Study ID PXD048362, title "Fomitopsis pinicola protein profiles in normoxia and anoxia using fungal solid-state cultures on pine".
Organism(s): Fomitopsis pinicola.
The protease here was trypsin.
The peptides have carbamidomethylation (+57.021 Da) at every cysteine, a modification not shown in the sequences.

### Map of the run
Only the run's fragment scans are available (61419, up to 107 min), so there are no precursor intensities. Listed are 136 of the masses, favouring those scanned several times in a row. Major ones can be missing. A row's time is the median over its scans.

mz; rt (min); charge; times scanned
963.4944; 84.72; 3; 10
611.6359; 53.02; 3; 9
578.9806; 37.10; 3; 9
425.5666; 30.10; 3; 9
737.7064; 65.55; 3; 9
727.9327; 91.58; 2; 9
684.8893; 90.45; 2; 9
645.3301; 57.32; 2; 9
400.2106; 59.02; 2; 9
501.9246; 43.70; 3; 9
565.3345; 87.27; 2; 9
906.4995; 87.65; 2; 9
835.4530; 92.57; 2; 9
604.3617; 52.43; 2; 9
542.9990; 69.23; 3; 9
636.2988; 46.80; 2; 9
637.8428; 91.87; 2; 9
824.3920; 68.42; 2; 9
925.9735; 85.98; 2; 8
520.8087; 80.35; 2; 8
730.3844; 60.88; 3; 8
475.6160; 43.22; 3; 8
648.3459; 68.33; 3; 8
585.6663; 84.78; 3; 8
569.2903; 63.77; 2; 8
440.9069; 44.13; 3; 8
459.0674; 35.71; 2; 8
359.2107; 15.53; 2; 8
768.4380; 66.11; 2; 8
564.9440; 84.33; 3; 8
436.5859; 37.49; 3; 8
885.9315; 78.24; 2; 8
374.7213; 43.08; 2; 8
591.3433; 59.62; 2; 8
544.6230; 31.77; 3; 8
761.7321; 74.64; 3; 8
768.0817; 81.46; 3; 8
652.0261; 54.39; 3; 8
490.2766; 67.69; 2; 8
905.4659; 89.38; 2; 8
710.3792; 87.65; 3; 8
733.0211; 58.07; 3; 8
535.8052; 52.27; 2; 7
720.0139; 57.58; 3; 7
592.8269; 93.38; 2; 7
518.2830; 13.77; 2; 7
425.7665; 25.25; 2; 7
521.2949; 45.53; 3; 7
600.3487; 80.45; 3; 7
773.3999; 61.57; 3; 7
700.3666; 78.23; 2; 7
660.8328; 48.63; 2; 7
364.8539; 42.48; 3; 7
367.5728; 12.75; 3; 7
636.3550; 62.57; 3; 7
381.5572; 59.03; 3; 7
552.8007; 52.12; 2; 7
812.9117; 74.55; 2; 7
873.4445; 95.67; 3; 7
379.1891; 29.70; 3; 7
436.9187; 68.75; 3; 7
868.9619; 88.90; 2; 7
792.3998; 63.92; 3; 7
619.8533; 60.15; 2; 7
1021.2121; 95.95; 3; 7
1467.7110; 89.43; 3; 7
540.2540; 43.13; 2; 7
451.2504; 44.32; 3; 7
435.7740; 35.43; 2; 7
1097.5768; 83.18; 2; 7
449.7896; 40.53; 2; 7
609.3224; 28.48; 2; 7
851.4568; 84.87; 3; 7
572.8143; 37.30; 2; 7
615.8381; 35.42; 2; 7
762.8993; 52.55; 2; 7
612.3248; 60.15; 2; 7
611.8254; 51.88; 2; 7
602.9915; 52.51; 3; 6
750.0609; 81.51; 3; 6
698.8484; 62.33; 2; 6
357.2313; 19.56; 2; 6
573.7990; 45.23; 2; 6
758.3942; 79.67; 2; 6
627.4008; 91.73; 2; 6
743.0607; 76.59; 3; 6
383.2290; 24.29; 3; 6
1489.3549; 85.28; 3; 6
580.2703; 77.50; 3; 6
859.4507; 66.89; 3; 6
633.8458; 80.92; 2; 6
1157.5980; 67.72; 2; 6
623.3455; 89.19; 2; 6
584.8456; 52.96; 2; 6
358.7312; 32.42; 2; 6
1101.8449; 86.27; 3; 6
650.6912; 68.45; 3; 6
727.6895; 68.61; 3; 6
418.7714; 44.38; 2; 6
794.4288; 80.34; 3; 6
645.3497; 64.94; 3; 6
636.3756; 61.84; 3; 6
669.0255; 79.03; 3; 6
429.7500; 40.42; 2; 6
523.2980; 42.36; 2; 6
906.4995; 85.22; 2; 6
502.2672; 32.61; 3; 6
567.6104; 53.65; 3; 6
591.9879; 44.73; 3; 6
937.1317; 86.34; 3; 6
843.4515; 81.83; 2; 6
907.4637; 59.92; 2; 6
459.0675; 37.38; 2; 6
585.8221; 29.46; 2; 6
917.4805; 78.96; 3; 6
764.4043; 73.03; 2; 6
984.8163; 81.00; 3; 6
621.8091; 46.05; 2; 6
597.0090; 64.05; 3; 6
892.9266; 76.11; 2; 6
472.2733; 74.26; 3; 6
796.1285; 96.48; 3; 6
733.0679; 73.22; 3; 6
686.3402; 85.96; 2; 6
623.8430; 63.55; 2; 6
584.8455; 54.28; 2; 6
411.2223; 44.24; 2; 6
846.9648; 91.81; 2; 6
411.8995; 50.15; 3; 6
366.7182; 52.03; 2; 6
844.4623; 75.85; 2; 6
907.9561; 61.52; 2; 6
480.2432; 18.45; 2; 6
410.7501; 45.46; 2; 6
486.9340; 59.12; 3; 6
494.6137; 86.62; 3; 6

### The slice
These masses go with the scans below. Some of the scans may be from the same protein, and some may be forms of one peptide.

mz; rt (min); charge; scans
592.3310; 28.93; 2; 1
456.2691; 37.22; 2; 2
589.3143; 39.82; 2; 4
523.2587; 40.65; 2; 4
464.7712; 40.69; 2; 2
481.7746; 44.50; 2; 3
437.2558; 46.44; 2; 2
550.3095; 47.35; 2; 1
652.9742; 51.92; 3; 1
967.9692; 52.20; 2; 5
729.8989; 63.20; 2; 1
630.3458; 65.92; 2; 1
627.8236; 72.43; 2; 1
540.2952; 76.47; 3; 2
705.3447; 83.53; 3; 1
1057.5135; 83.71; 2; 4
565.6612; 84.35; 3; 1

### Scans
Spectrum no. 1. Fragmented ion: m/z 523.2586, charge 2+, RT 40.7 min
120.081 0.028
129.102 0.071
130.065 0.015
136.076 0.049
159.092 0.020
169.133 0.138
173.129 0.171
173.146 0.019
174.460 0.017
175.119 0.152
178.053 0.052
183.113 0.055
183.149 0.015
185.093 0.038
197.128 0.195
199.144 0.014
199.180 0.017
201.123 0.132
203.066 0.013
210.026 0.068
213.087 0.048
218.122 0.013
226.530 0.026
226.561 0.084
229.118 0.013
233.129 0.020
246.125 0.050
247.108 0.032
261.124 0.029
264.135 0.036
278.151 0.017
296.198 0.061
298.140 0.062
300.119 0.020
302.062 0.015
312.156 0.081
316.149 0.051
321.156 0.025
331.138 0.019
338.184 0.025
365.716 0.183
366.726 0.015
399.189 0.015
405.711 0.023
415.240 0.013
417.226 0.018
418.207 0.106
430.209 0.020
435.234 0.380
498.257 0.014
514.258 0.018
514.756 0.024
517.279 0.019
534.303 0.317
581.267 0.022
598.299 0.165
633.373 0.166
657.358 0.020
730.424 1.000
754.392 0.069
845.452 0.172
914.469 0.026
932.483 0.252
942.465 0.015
Annotation: {"175.12": "y1 +R", "338.18": "y2 +Y", "435.23": "y3 +P", "598.30": "y4 +Y", "754.39": "y6 +GV", "417.23": "y3-H2O", "418.21": "y3-NH3", "581.27": "y4-NH3", "331.14": "b3-H2O", "430.21": "b4-H2O", "264.14": "a2", "321.16": "a3", "514.26": "precursor-H2O^2", "136.08": "Y immonium"}
Proposed peptides:
1) QYGVYPYR [65%]
2) QYGVPYYR [10%]
3) another sequence or form [25%]
The peaks leave doubt about the order of one residue pair.
Another precursor seems to contribute: ISDPVVPYR [z=2] - b2 201.12, b3 316.15, y4 534.30, y5 633.37, y6 730.42, y7 845.45, y8 932.48

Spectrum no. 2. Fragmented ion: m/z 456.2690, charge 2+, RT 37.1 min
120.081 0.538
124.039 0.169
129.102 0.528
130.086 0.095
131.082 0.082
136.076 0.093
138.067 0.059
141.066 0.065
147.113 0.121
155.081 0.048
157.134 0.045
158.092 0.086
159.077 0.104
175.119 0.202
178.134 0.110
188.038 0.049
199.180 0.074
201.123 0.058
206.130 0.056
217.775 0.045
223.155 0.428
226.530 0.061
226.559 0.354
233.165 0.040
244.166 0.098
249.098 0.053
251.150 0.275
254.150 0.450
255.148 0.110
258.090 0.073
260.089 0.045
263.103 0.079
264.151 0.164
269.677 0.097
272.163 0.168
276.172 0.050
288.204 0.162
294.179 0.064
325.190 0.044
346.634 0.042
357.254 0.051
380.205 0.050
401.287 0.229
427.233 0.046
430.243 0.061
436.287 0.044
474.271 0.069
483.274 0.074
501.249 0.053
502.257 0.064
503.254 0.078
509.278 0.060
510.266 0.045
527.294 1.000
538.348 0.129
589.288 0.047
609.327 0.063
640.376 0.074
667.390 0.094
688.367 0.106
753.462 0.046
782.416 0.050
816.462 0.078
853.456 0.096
Annotation: {"175.12": "y1 +R", "430.24": "y4 +GTP", "527.29": "y5 +P", "264.15": "y5^2", "753.46": "y7 +LL", "159.08": "b2 +AS", "272.16": "b3 +L", "640.38": "b7", "158.09": "y1-NH3", "255.15": "y2-NH3", "509.28": "y5-H2O", "510.27": "y5-NH3", "141.07": "b2-H2O", "254.15": "b3-H2O", "131.08": "a2", "244.17": "a3"}
Proposed peptides:
1) ASLLPGTPR [99%]
Protein: ABC transporter domain-containing protein (FOMPIDRAFT_1026913, S8FY86, Fomitopsis schrenkii)
Another precursor seems to contribute: HIFDADEHIIR [z=3] - b2 251.15, y2 288.20, y3 401.29, y4 538.35, y5 667.39, y6 782.42, y7 853.46

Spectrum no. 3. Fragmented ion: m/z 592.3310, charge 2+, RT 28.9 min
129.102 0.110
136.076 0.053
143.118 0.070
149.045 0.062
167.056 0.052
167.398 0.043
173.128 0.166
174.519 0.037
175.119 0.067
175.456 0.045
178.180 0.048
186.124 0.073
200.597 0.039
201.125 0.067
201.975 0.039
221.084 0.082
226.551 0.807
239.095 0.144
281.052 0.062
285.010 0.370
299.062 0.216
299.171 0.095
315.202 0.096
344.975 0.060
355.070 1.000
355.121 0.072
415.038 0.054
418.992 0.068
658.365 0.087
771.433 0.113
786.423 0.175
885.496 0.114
Annotation: {"175.12": "y1 +R", "658.37": "y5", "786.42": "y6 +Q", "885.50": "y7 +V", "299.17": "b3 +GLQ", "143.12": "a2"}
Proposed peptides:
1) GLQVQIQNQR [90%]
Protein: Exocyst complex component Sec3 PIP2-binding N-terminal domain-containing protein (DAEQUDRAFT_659540, A0A165UKH8, Daedalea quercina)

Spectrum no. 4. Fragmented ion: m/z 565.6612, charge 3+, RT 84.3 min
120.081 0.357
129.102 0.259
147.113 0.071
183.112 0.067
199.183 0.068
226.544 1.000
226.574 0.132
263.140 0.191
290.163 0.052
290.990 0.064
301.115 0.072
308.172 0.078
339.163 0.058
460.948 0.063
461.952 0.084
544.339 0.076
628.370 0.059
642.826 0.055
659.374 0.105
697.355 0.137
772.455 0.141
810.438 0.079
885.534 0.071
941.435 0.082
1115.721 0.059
Annotation: {"147.11": "y1 +K", "544.34": "y6", "659.37": "y7 +D", "772.46": "y8 +L", "885.53": "y9 +L", "697.36": "b6", "810.44": "b7 +I", "129.10": "y1-H2O"}
Proposed peptides:
1) DLKPENILLDAGGVLK [90%]
Protein: non-specific serine/threonine protein kinase (FOMPIDRAFT_1054474, S8F8L5, Fomitopsis schrenkii)

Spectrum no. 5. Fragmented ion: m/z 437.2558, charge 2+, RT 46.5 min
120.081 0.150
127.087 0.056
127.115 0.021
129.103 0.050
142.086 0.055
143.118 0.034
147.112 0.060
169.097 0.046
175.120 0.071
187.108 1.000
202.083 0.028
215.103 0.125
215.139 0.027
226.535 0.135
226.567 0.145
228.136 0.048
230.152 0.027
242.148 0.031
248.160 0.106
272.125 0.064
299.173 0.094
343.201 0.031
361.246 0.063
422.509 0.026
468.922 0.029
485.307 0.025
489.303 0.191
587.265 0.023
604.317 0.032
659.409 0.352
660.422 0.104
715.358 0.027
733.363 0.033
Annotation: {"147.11": "y1 +K", "248.16": "y2 +T", "361.25": "y3 +L", "489.30": "y5 +GA", "659.41": "y7 +GI", "215.10": "b2 +DV", "272.13": "b3 +G", "129.10": "y1-H2O", "230.15": "y2-H2O", "187.11": "a2", "215.14": "int. LT", "228.14": "int. GIG", "242.15": "int. IGA", "299.17": "int. GIGA"}
Proposed peptides:
1) DVGIGALTK [99%]
Protein: 40S ribosomal protein S19 (DAEQUDRAFT_661685, A0A165TUN6, Daedalea quercina)

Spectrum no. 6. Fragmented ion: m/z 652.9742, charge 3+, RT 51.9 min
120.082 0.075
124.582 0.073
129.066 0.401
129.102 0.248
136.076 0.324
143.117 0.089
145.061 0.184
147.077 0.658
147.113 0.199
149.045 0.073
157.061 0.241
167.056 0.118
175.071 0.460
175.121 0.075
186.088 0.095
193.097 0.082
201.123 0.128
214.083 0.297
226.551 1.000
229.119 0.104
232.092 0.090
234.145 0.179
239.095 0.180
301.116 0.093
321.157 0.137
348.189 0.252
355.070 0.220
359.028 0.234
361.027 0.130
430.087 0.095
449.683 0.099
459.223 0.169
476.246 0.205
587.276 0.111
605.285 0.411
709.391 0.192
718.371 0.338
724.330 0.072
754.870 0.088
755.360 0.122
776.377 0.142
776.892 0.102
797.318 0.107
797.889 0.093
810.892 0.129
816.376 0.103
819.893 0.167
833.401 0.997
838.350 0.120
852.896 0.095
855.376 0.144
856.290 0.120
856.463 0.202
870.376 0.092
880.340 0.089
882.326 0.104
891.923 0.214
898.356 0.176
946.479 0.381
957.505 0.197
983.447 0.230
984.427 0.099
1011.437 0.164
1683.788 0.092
Annotation: no assignments
Proposed peptides: not identified

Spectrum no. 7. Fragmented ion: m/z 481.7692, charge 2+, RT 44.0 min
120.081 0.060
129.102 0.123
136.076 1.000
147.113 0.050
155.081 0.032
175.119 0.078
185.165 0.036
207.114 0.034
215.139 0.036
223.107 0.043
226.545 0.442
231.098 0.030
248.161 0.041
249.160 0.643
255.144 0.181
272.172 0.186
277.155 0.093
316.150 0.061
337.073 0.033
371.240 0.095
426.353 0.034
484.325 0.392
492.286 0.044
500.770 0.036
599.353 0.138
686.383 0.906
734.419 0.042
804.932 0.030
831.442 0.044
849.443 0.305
Annotation: {"175.12": "y1 +R", "272.17": "y2 +P", "371.24": "y3 +V", "484.33": "y4 +I", "599.35": "y5 +D", "686.38": "y6 +S", "849.44": "y7 +Y", "277.16": "b2 +LY", "255.14": "y2-NH3", "831.44": "y7-H2O", "249.16": "a2", "316.15": "int. SDI", "136.08": "Y immonium"}
Proposed peptides:
1) LYSDIVPR [99%]
Protein: Peptidyl-prolyl cis-trans isomerase D (FOMPIDRAFT_161848, S8EJ09, Fomitopsis schrenkii)

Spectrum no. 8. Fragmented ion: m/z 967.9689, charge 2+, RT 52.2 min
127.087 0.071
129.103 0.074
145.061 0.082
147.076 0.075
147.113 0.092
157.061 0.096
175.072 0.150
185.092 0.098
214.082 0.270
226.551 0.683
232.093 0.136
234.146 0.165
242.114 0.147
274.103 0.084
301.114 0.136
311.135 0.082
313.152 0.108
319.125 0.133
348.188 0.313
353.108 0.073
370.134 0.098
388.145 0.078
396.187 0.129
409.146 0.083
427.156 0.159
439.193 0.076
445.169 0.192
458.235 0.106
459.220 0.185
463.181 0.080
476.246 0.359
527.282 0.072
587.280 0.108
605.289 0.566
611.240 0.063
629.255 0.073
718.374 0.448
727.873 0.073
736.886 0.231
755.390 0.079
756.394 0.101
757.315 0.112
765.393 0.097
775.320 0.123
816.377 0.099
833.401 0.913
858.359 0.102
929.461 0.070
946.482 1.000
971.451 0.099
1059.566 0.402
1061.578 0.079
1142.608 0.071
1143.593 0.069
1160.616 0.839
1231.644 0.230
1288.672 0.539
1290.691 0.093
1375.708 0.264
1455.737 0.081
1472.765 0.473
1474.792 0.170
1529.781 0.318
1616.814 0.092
Annotation: {"147.11": "y1 +K", "234.15": "y2 +S", "348.19": "y3 +N", "476.25": "y4 +Q", "605.29": "y5 +E", "718.37": "y6 +I", "833.40": "y7 +D", "946.48": "y8 +I", "1059.57": "y9 +I", "1160.62": "y10 +T", "1231.64": "y11 +A", "1288.67": "y12 +G", "1375.71": "y13 +S", "1472.77": "y14 +P", "736.89": "y14^2", "1529.78": "y15 +G", "765.39": "y15^2", "1616.81": "y16 +S", "175.07": "b2 +SS", "232.09": "b3 +G", "319.13": "b4 +S", "463.18": "b6 +SG", "775.32": "b10", "129.10": "y1-H2O", "458.24": "y4-H2O", "459.22": "y4-NH3", "587.28": "y5-H2O", "816.38": "y7-NH3", "929.46": "y8-NH3", "1142.61": "y10-H2O", "1143.59": "y10-NH3", "1455.74": "y14-NH3", "727.87": "y14-H2O^2", "756.39": "y15-H2O^2", "157.06": "b2-H2O", "214.08": "b3-H2O", "301.11": "b4-H2O", "388.15": "b5-H2O", "445.17": "b6-H2O", "629.26": "b8-H2O", "757.32": "b10-H2O", "858.36": "b11-H2O", "971.45": "b12-H2O", "147.08": "a2", "145.06": "int. SG", "185.09": "int. PS", "242.11": "int. SGP", "313.15": "int. PSGA", "527.28": "int. PSGATI"}
Proposed peptides:
1) SSGSSGPSGATIIDIEQNSK [99%]
Protein: Aspergillopepsin (FOMPIDRAFT_1022551, S8FPQ4, Fomitopsis schrenkii)

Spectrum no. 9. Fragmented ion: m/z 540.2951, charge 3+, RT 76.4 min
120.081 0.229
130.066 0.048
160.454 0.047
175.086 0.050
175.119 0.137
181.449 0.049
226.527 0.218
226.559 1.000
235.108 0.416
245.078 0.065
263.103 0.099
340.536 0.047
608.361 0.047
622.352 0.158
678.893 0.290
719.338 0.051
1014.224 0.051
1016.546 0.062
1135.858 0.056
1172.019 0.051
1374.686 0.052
Annotation: no assignments
Proposed peptides: unassigned

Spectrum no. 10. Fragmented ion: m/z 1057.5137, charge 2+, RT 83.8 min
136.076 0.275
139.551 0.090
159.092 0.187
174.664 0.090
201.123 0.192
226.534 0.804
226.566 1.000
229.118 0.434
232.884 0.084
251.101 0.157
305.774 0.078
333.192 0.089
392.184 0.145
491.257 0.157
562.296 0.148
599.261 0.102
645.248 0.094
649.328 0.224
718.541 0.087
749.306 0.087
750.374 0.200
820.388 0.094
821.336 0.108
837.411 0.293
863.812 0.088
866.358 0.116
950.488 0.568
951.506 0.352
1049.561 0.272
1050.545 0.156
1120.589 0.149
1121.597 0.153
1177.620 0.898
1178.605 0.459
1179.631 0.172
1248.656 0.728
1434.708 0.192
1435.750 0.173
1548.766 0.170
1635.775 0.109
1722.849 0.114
Annotation: {"333.19": "y2 +WK", "491.26": "y4 +GT", "562.30": "y5 +A", "649.33": "y6 +S", "750.37": "y7 +T", "837.41": "y8 +S", "950.49": "y9 +L", "1049.56": "y10 +V", "1120.59": "y11 +A", "1177.62": "y12 +G", "1248.66": "y13 +A", "1548.77": "y15 +NW", "1722.85": "y17 +SS", "229.12": "b2 +VE", "392.18": "b3 +Y", "866.36": "b7", "820.39": "y8-NH3", "201.12": "a2", "251.10": "int. YS", "136.08": "Y immonium", "159.09": "W immonium", "1121.60": "y11 isotope"}
Proposed peptides:
1) VEYSSNWAGAVLSTSAGTWK [99%]
Protein: Aspergillopepsin (FOMPIDRAFT_1022551, S8FPQ4, Fomitopsis schrenkii)

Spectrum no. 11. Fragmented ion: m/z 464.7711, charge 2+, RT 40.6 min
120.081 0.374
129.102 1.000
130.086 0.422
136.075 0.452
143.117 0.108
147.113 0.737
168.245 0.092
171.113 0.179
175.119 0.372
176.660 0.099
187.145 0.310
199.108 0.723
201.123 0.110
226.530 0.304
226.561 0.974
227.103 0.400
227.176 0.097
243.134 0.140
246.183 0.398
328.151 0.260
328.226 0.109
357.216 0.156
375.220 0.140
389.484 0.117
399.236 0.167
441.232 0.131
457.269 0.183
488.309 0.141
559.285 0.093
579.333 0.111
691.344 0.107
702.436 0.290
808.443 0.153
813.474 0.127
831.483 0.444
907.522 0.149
Annotation: {"147.11": "y1 +K", "246.18": "y2 +V", "375.22": "y3 +E", "488.31": "y4 +L", "702.44": "y6 +TL", "831.48": "y7 +E", "227.10": "b2 +PE", "328.15": "b3 +T", "441.23": "b4 +L", "129.10": "y1-H2O", "130.09": "y1-NH3", "357.22": "y3-H2O", "813.47": "y7-H2O", "199.11": "a2", "227.18": "int. LL", "243.13": "int. LE", "328.23": "int. TLL", "457.27": "int. ETLL"}
Proposed peptides:
1) PETLLEVK [99%]
Protein: ABC transporter domain-containing protein (FOMPIDRAFT_1026913, S8FY86, Fomitopsis schrenkii)

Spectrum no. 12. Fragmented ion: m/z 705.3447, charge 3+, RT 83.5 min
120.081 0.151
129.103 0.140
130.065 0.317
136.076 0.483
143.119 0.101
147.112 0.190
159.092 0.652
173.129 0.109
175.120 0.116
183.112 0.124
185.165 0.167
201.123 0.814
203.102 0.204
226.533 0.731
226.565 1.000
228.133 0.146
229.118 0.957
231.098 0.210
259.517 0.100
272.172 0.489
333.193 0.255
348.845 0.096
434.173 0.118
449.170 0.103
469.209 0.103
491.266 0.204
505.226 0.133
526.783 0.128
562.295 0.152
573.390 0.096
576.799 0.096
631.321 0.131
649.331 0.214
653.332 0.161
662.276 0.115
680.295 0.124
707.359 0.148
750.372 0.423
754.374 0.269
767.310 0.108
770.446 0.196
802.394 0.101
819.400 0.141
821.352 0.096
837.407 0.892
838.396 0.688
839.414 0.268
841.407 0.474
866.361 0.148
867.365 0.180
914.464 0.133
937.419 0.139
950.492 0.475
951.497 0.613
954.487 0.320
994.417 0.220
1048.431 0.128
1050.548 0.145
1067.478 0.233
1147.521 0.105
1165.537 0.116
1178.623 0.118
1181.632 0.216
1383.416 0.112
Same neutral mass as scan 10, at another charge and at about the same time. Recurring here: scan 10's b7, y2, y4, y5, y6, y7, y8 and y9.
Annotation: {"147.11": "y1 +K", "333.19": "y2 +W", "491.27": "y4 +GT", "562.30": "y5 +A", "649.33": "y6 +S", "750.37": "y7 +T", "837.41": "y8 +S", "950.49": "y9 +L", "229.12": "b2 +VE", "680.30": "b6", "866.36": "b7 +W", "937.42": "b8 +A", "994.42": "b9 +G", "129.10": "y1-H2O", "631.32": "y6-H2O", "819.40": "y8-H2O", "662.28": "b6-H2O", "1048.43": "b10-NH3", "1147.52": "b11-NH3", "201.12": "a2", "228.13": "int. GAV", "136.08": "Y immonium", "159.09": "W immonium"}
Proposed peptides:
1) VEYSSNWAGAVLSTSAGTWK [99%]
Protein: Aspergillopepsin (FOMPIDRAFT_1022551, S8FPQ4, Fomitopsis schrenkii)

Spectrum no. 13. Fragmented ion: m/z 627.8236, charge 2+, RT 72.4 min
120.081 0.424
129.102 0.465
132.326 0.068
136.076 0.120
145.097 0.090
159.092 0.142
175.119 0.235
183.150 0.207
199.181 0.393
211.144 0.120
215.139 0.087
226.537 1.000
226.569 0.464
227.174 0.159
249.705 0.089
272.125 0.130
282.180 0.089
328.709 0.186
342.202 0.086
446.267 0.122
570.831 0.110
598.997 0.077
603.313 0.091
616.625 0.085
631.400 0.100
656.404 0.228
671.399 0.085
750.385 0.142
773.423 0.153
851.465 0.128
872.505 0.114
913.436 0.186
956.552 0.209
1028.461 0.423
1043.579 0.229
Annotation: {"175.12": "y1 +R", "603.31": "y5", "750.39": "y6 +F", "913.44": "y7 +Y", "1028.46": "y8 +D", "227.17": "b2 +LI", "342.20": "b3 +D", "199.18": "a2", "120.08": "F immonium", "136.08": "Y immonium"}
Proposed peptides:
1) LIDYFEGIER [85%]
2) another sequence or form [15%]
Protein: Exocyst complex component Sec3 PIP2-binding N-terminal domain-containing protein (DAEQUDRAFT_659540, A0A165UKH8, Daedalea quercina)

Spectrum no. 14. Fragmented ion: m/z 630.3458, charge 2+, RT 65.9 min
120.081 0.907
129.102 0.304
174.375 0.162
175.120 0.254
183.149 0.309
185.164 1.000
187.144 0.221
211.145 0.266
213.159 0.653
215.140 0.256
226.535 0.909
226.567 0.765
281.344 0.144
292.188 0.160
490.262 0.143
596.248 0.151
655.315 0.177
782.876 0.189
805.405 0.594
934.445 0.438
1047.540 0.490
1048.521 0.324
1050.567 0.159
Annotation: {"175.12": "y1 +R", "490.26": "y4 +DVT", "805.41": "y7 +SLD", "934.45": "y8 +E", "1047.54": "y9 +L", "213.16": "b2 +VL", "185.16": "a2"}
Proposed peptides:
1) VLLESLDDVTR [99%]
Protein: BRO1 domain-containing protein (FOMPIDRAFT_1134284, S8DLW5, Fomitopsis schrenkii)

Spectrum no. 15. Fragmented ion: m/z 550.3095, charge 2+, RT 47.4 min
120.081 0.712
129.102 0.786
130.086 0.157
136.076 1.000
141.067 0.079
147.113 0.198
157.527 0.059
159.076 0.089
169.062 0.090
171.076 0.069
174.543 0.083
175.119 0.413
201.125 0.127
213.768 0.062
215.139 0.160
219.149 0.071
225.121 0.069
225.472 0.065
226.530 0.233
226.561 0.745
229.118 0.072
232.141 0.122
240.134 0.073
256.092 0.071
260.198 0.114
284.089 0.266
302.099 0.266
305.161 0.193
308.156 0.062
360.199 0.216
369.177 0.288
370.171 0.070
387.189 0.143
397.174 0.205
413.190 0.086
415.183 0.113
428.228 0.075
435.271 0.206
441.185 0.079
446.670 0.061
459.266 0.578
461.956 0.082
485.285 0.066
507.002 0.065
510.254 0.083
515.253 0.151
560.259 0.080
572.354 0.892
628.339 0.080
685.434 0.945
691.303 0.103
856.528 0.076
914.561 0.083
Annotation: {"175.12": "y1 +R", "232.14": "y2 +G", "360.20": "y3 +Q", "459.27": "y4 +V", "572.35": "y5 +I", "685.43": "y6 +L", "302.10": "b3 +EGD", "415.18": "b4 +I", "169.06": "b2-H2O", "284.09": "b3-H2O", "397.17": "b4-H2O", "510.25": "b5-H2O", "159.08": "a2", "387.19": "a4"}
Proposed peptides:
1) EGDILIVQGR [99%]
Protein: ABC transporter domain-containing protein (FOMPIDRAFT_1026913, S8FY86, Fomitopsis schrenkii)

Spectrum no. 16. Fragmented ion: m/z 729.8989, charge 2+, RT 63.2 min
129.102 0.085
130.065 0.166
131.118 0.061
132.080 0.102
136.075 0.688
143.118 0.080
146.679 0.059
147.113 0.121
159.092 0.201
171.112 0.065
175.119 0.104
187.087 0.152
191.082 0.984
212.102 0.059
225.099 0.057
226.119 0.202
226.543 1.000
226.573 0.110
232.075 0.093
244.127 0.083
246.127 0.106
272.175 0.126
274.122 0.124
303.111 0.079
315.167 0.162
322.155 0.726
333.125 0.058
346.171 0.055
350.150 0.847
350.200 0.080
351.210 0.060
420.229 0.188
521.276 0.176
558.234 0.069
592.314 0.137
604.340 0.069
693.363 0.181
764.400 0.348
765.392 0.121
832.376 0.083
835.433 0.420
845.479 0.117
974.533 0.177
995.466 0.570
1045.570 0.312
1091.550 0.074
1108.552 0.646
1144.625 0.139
Annotation: {"175.12": "y1 +R", "604.34": "y5", "845.48": "y7 +QL", "974.53": "y8 +E", "1045.57": "y9 +A", "1144.63": "y10 +V", "244.13": "b3 +GSV", "315.17": "b4 +A", "226.12": "b3-H2O"}
Proposed peptides:
1) GSVAVAEQLTQSLR [90%]
Protein: non-specific serine/threonine protein kinase (FOMPIDRAFT_1054474, S8F8L5, Fomitopsis schrenkii)
Another precursor seems to contribute: YWLCAATATCIK [z=2] - y1 147.11, b2 350.15, y3 420.23, y4 521.28, y5 592.31, y6 693.36, y7 764.40, y8 835.43, y9 995.47, y10 1108.55

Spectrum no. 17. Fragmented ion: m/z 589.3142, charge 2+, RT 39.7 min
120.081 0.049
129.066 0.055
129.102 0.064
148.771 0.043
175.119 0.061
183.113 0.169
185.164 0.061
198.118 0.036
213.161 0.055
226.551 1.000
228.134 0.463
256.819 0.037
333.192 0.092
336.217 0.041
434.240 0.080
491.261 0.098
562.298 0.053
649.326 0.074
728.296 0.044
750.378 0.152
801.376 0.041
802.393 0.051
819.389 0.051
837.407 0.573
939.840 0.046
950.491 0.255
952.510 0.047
Relative to scan 12, this peptide measures about 936.40 Da lighter. Shared peaks include scan 12's y2, y4, y5, y6, y7, y8 and y9.
Annotation: {"333.19": "y2 +WK", "434.24": "y3 +T", "491.26": "y4 +G", "562.30": "y5 +A", "649.33": "y6 +S", "750.38": "y7 +T", "837.41": "y8 +S", "950.49": "y9 +L", "129.07": "b2 +GA", "228.13": "b3 +V", "129.10": "y1-H2O", "185.16": "int. VL-CO", "213.16": "int. VL"}
Proposed peptides:
1) GAVLSTSAGTWK [99%]
Protein: Aspergillopepsin (FOMPIDRAFT_1022551, S8FPQ4, Fomitopsis schrenkii)

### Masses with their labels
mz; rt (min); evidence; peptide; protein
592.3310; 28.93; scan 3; GLQVQIQNQR; Exocyst complex component Sec3 PIP2-binding N-terminal domain-containing protein (A0A165UKH8)
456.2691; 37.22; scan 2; ASLLPGTPR; ABC transporter domain-containing protein (S8FY86)
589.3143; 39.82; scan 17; GAVLSTSAGTWK; Aspergillopepsin (S8FPQ4)
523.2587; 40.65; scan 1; QYGVYPYR (uncertain); -
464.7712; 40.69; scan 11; PETLLEVK; ABC transporter domain-containing protein (S8FY86)
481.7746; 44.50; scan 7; LYSDIVPR; Peptidyl-prolyl cis-trans isomerase D (S8EJ09)
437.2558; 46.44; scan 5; DVGIGALTK; 40S ribosomal protein S19 (A0A165TUN6)
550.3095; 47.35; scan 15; EGDILIVQGR; ABC transporter domain-containing protein (S8FY86)
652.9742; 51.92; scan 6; unlabelled; -
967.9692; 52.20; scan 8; SSGSSGPSGATIIDIEQNSK; Aspergillopepsin (S8FPQ4)
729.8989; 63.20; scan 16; GSVAVAEQLTQSLR; non-specific serine/threonine protein kinase (S8F8L5)
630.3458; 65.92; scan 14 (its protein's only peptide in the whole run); VLLESLDDVTR; BRO1 domain-containing protein (S8DLW5) (rests on one peptide)
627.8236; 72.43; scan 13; LIDYFEGIER; Exocyst complex component Sec3 PIP2-binding N-terminal domain-containing protein (A0A165UKH8)
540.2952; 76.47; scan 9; unlabelled; -
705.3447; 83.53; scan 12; VEYSSNWAGAVLSTSAGTWK; Aspergillopepsin (S8FPQ4)
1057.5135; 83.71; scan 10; VEYSSNWAGAVLSTSAGTWK; Aspergillopepsin (S8FPQ4)
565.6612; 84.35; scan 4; DLKPENILLDAGGVLK; non-specific serine/threonine protein kinase (S8F8L5)

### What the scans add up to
- Scans 2, 11 and 15: 3 peptides of ABC transporter domain-containing protein (FOMPIDRAFT_1026913, S8FY86, Fomitopsis schrenkii). These scans cover residues 2-9, 31-40 and 88-96 of its 239 residues.
- Scans 3 and 13: 2 peptides of Exocyst complex component Sec3 PIP2-binding N-terminal domain-containing protein (DAEQUDRAFT_659540, A0A165UKH8, Daedalea quercina). These scans cover residues 538-547 and 1039-1048 of its 1169 residues.
- Scans 4 and 16: 2 peptides of non-specific serine/threonine protein kinase (FOMPIDRAFT_1054474, S8F8L5, Fomitopsis schrenkii). These scans cover residues 143-158 and 291-304 of its 476 residues.
- Scans 8, 10, 12 and 17: 3 peptides of Aspergillopepsin (FOMPIDRAFT_1022551, S8FPQ4, Fomitopsis schrenkii). These scans cover residues 58-77 and 228-247 of its 264 residues.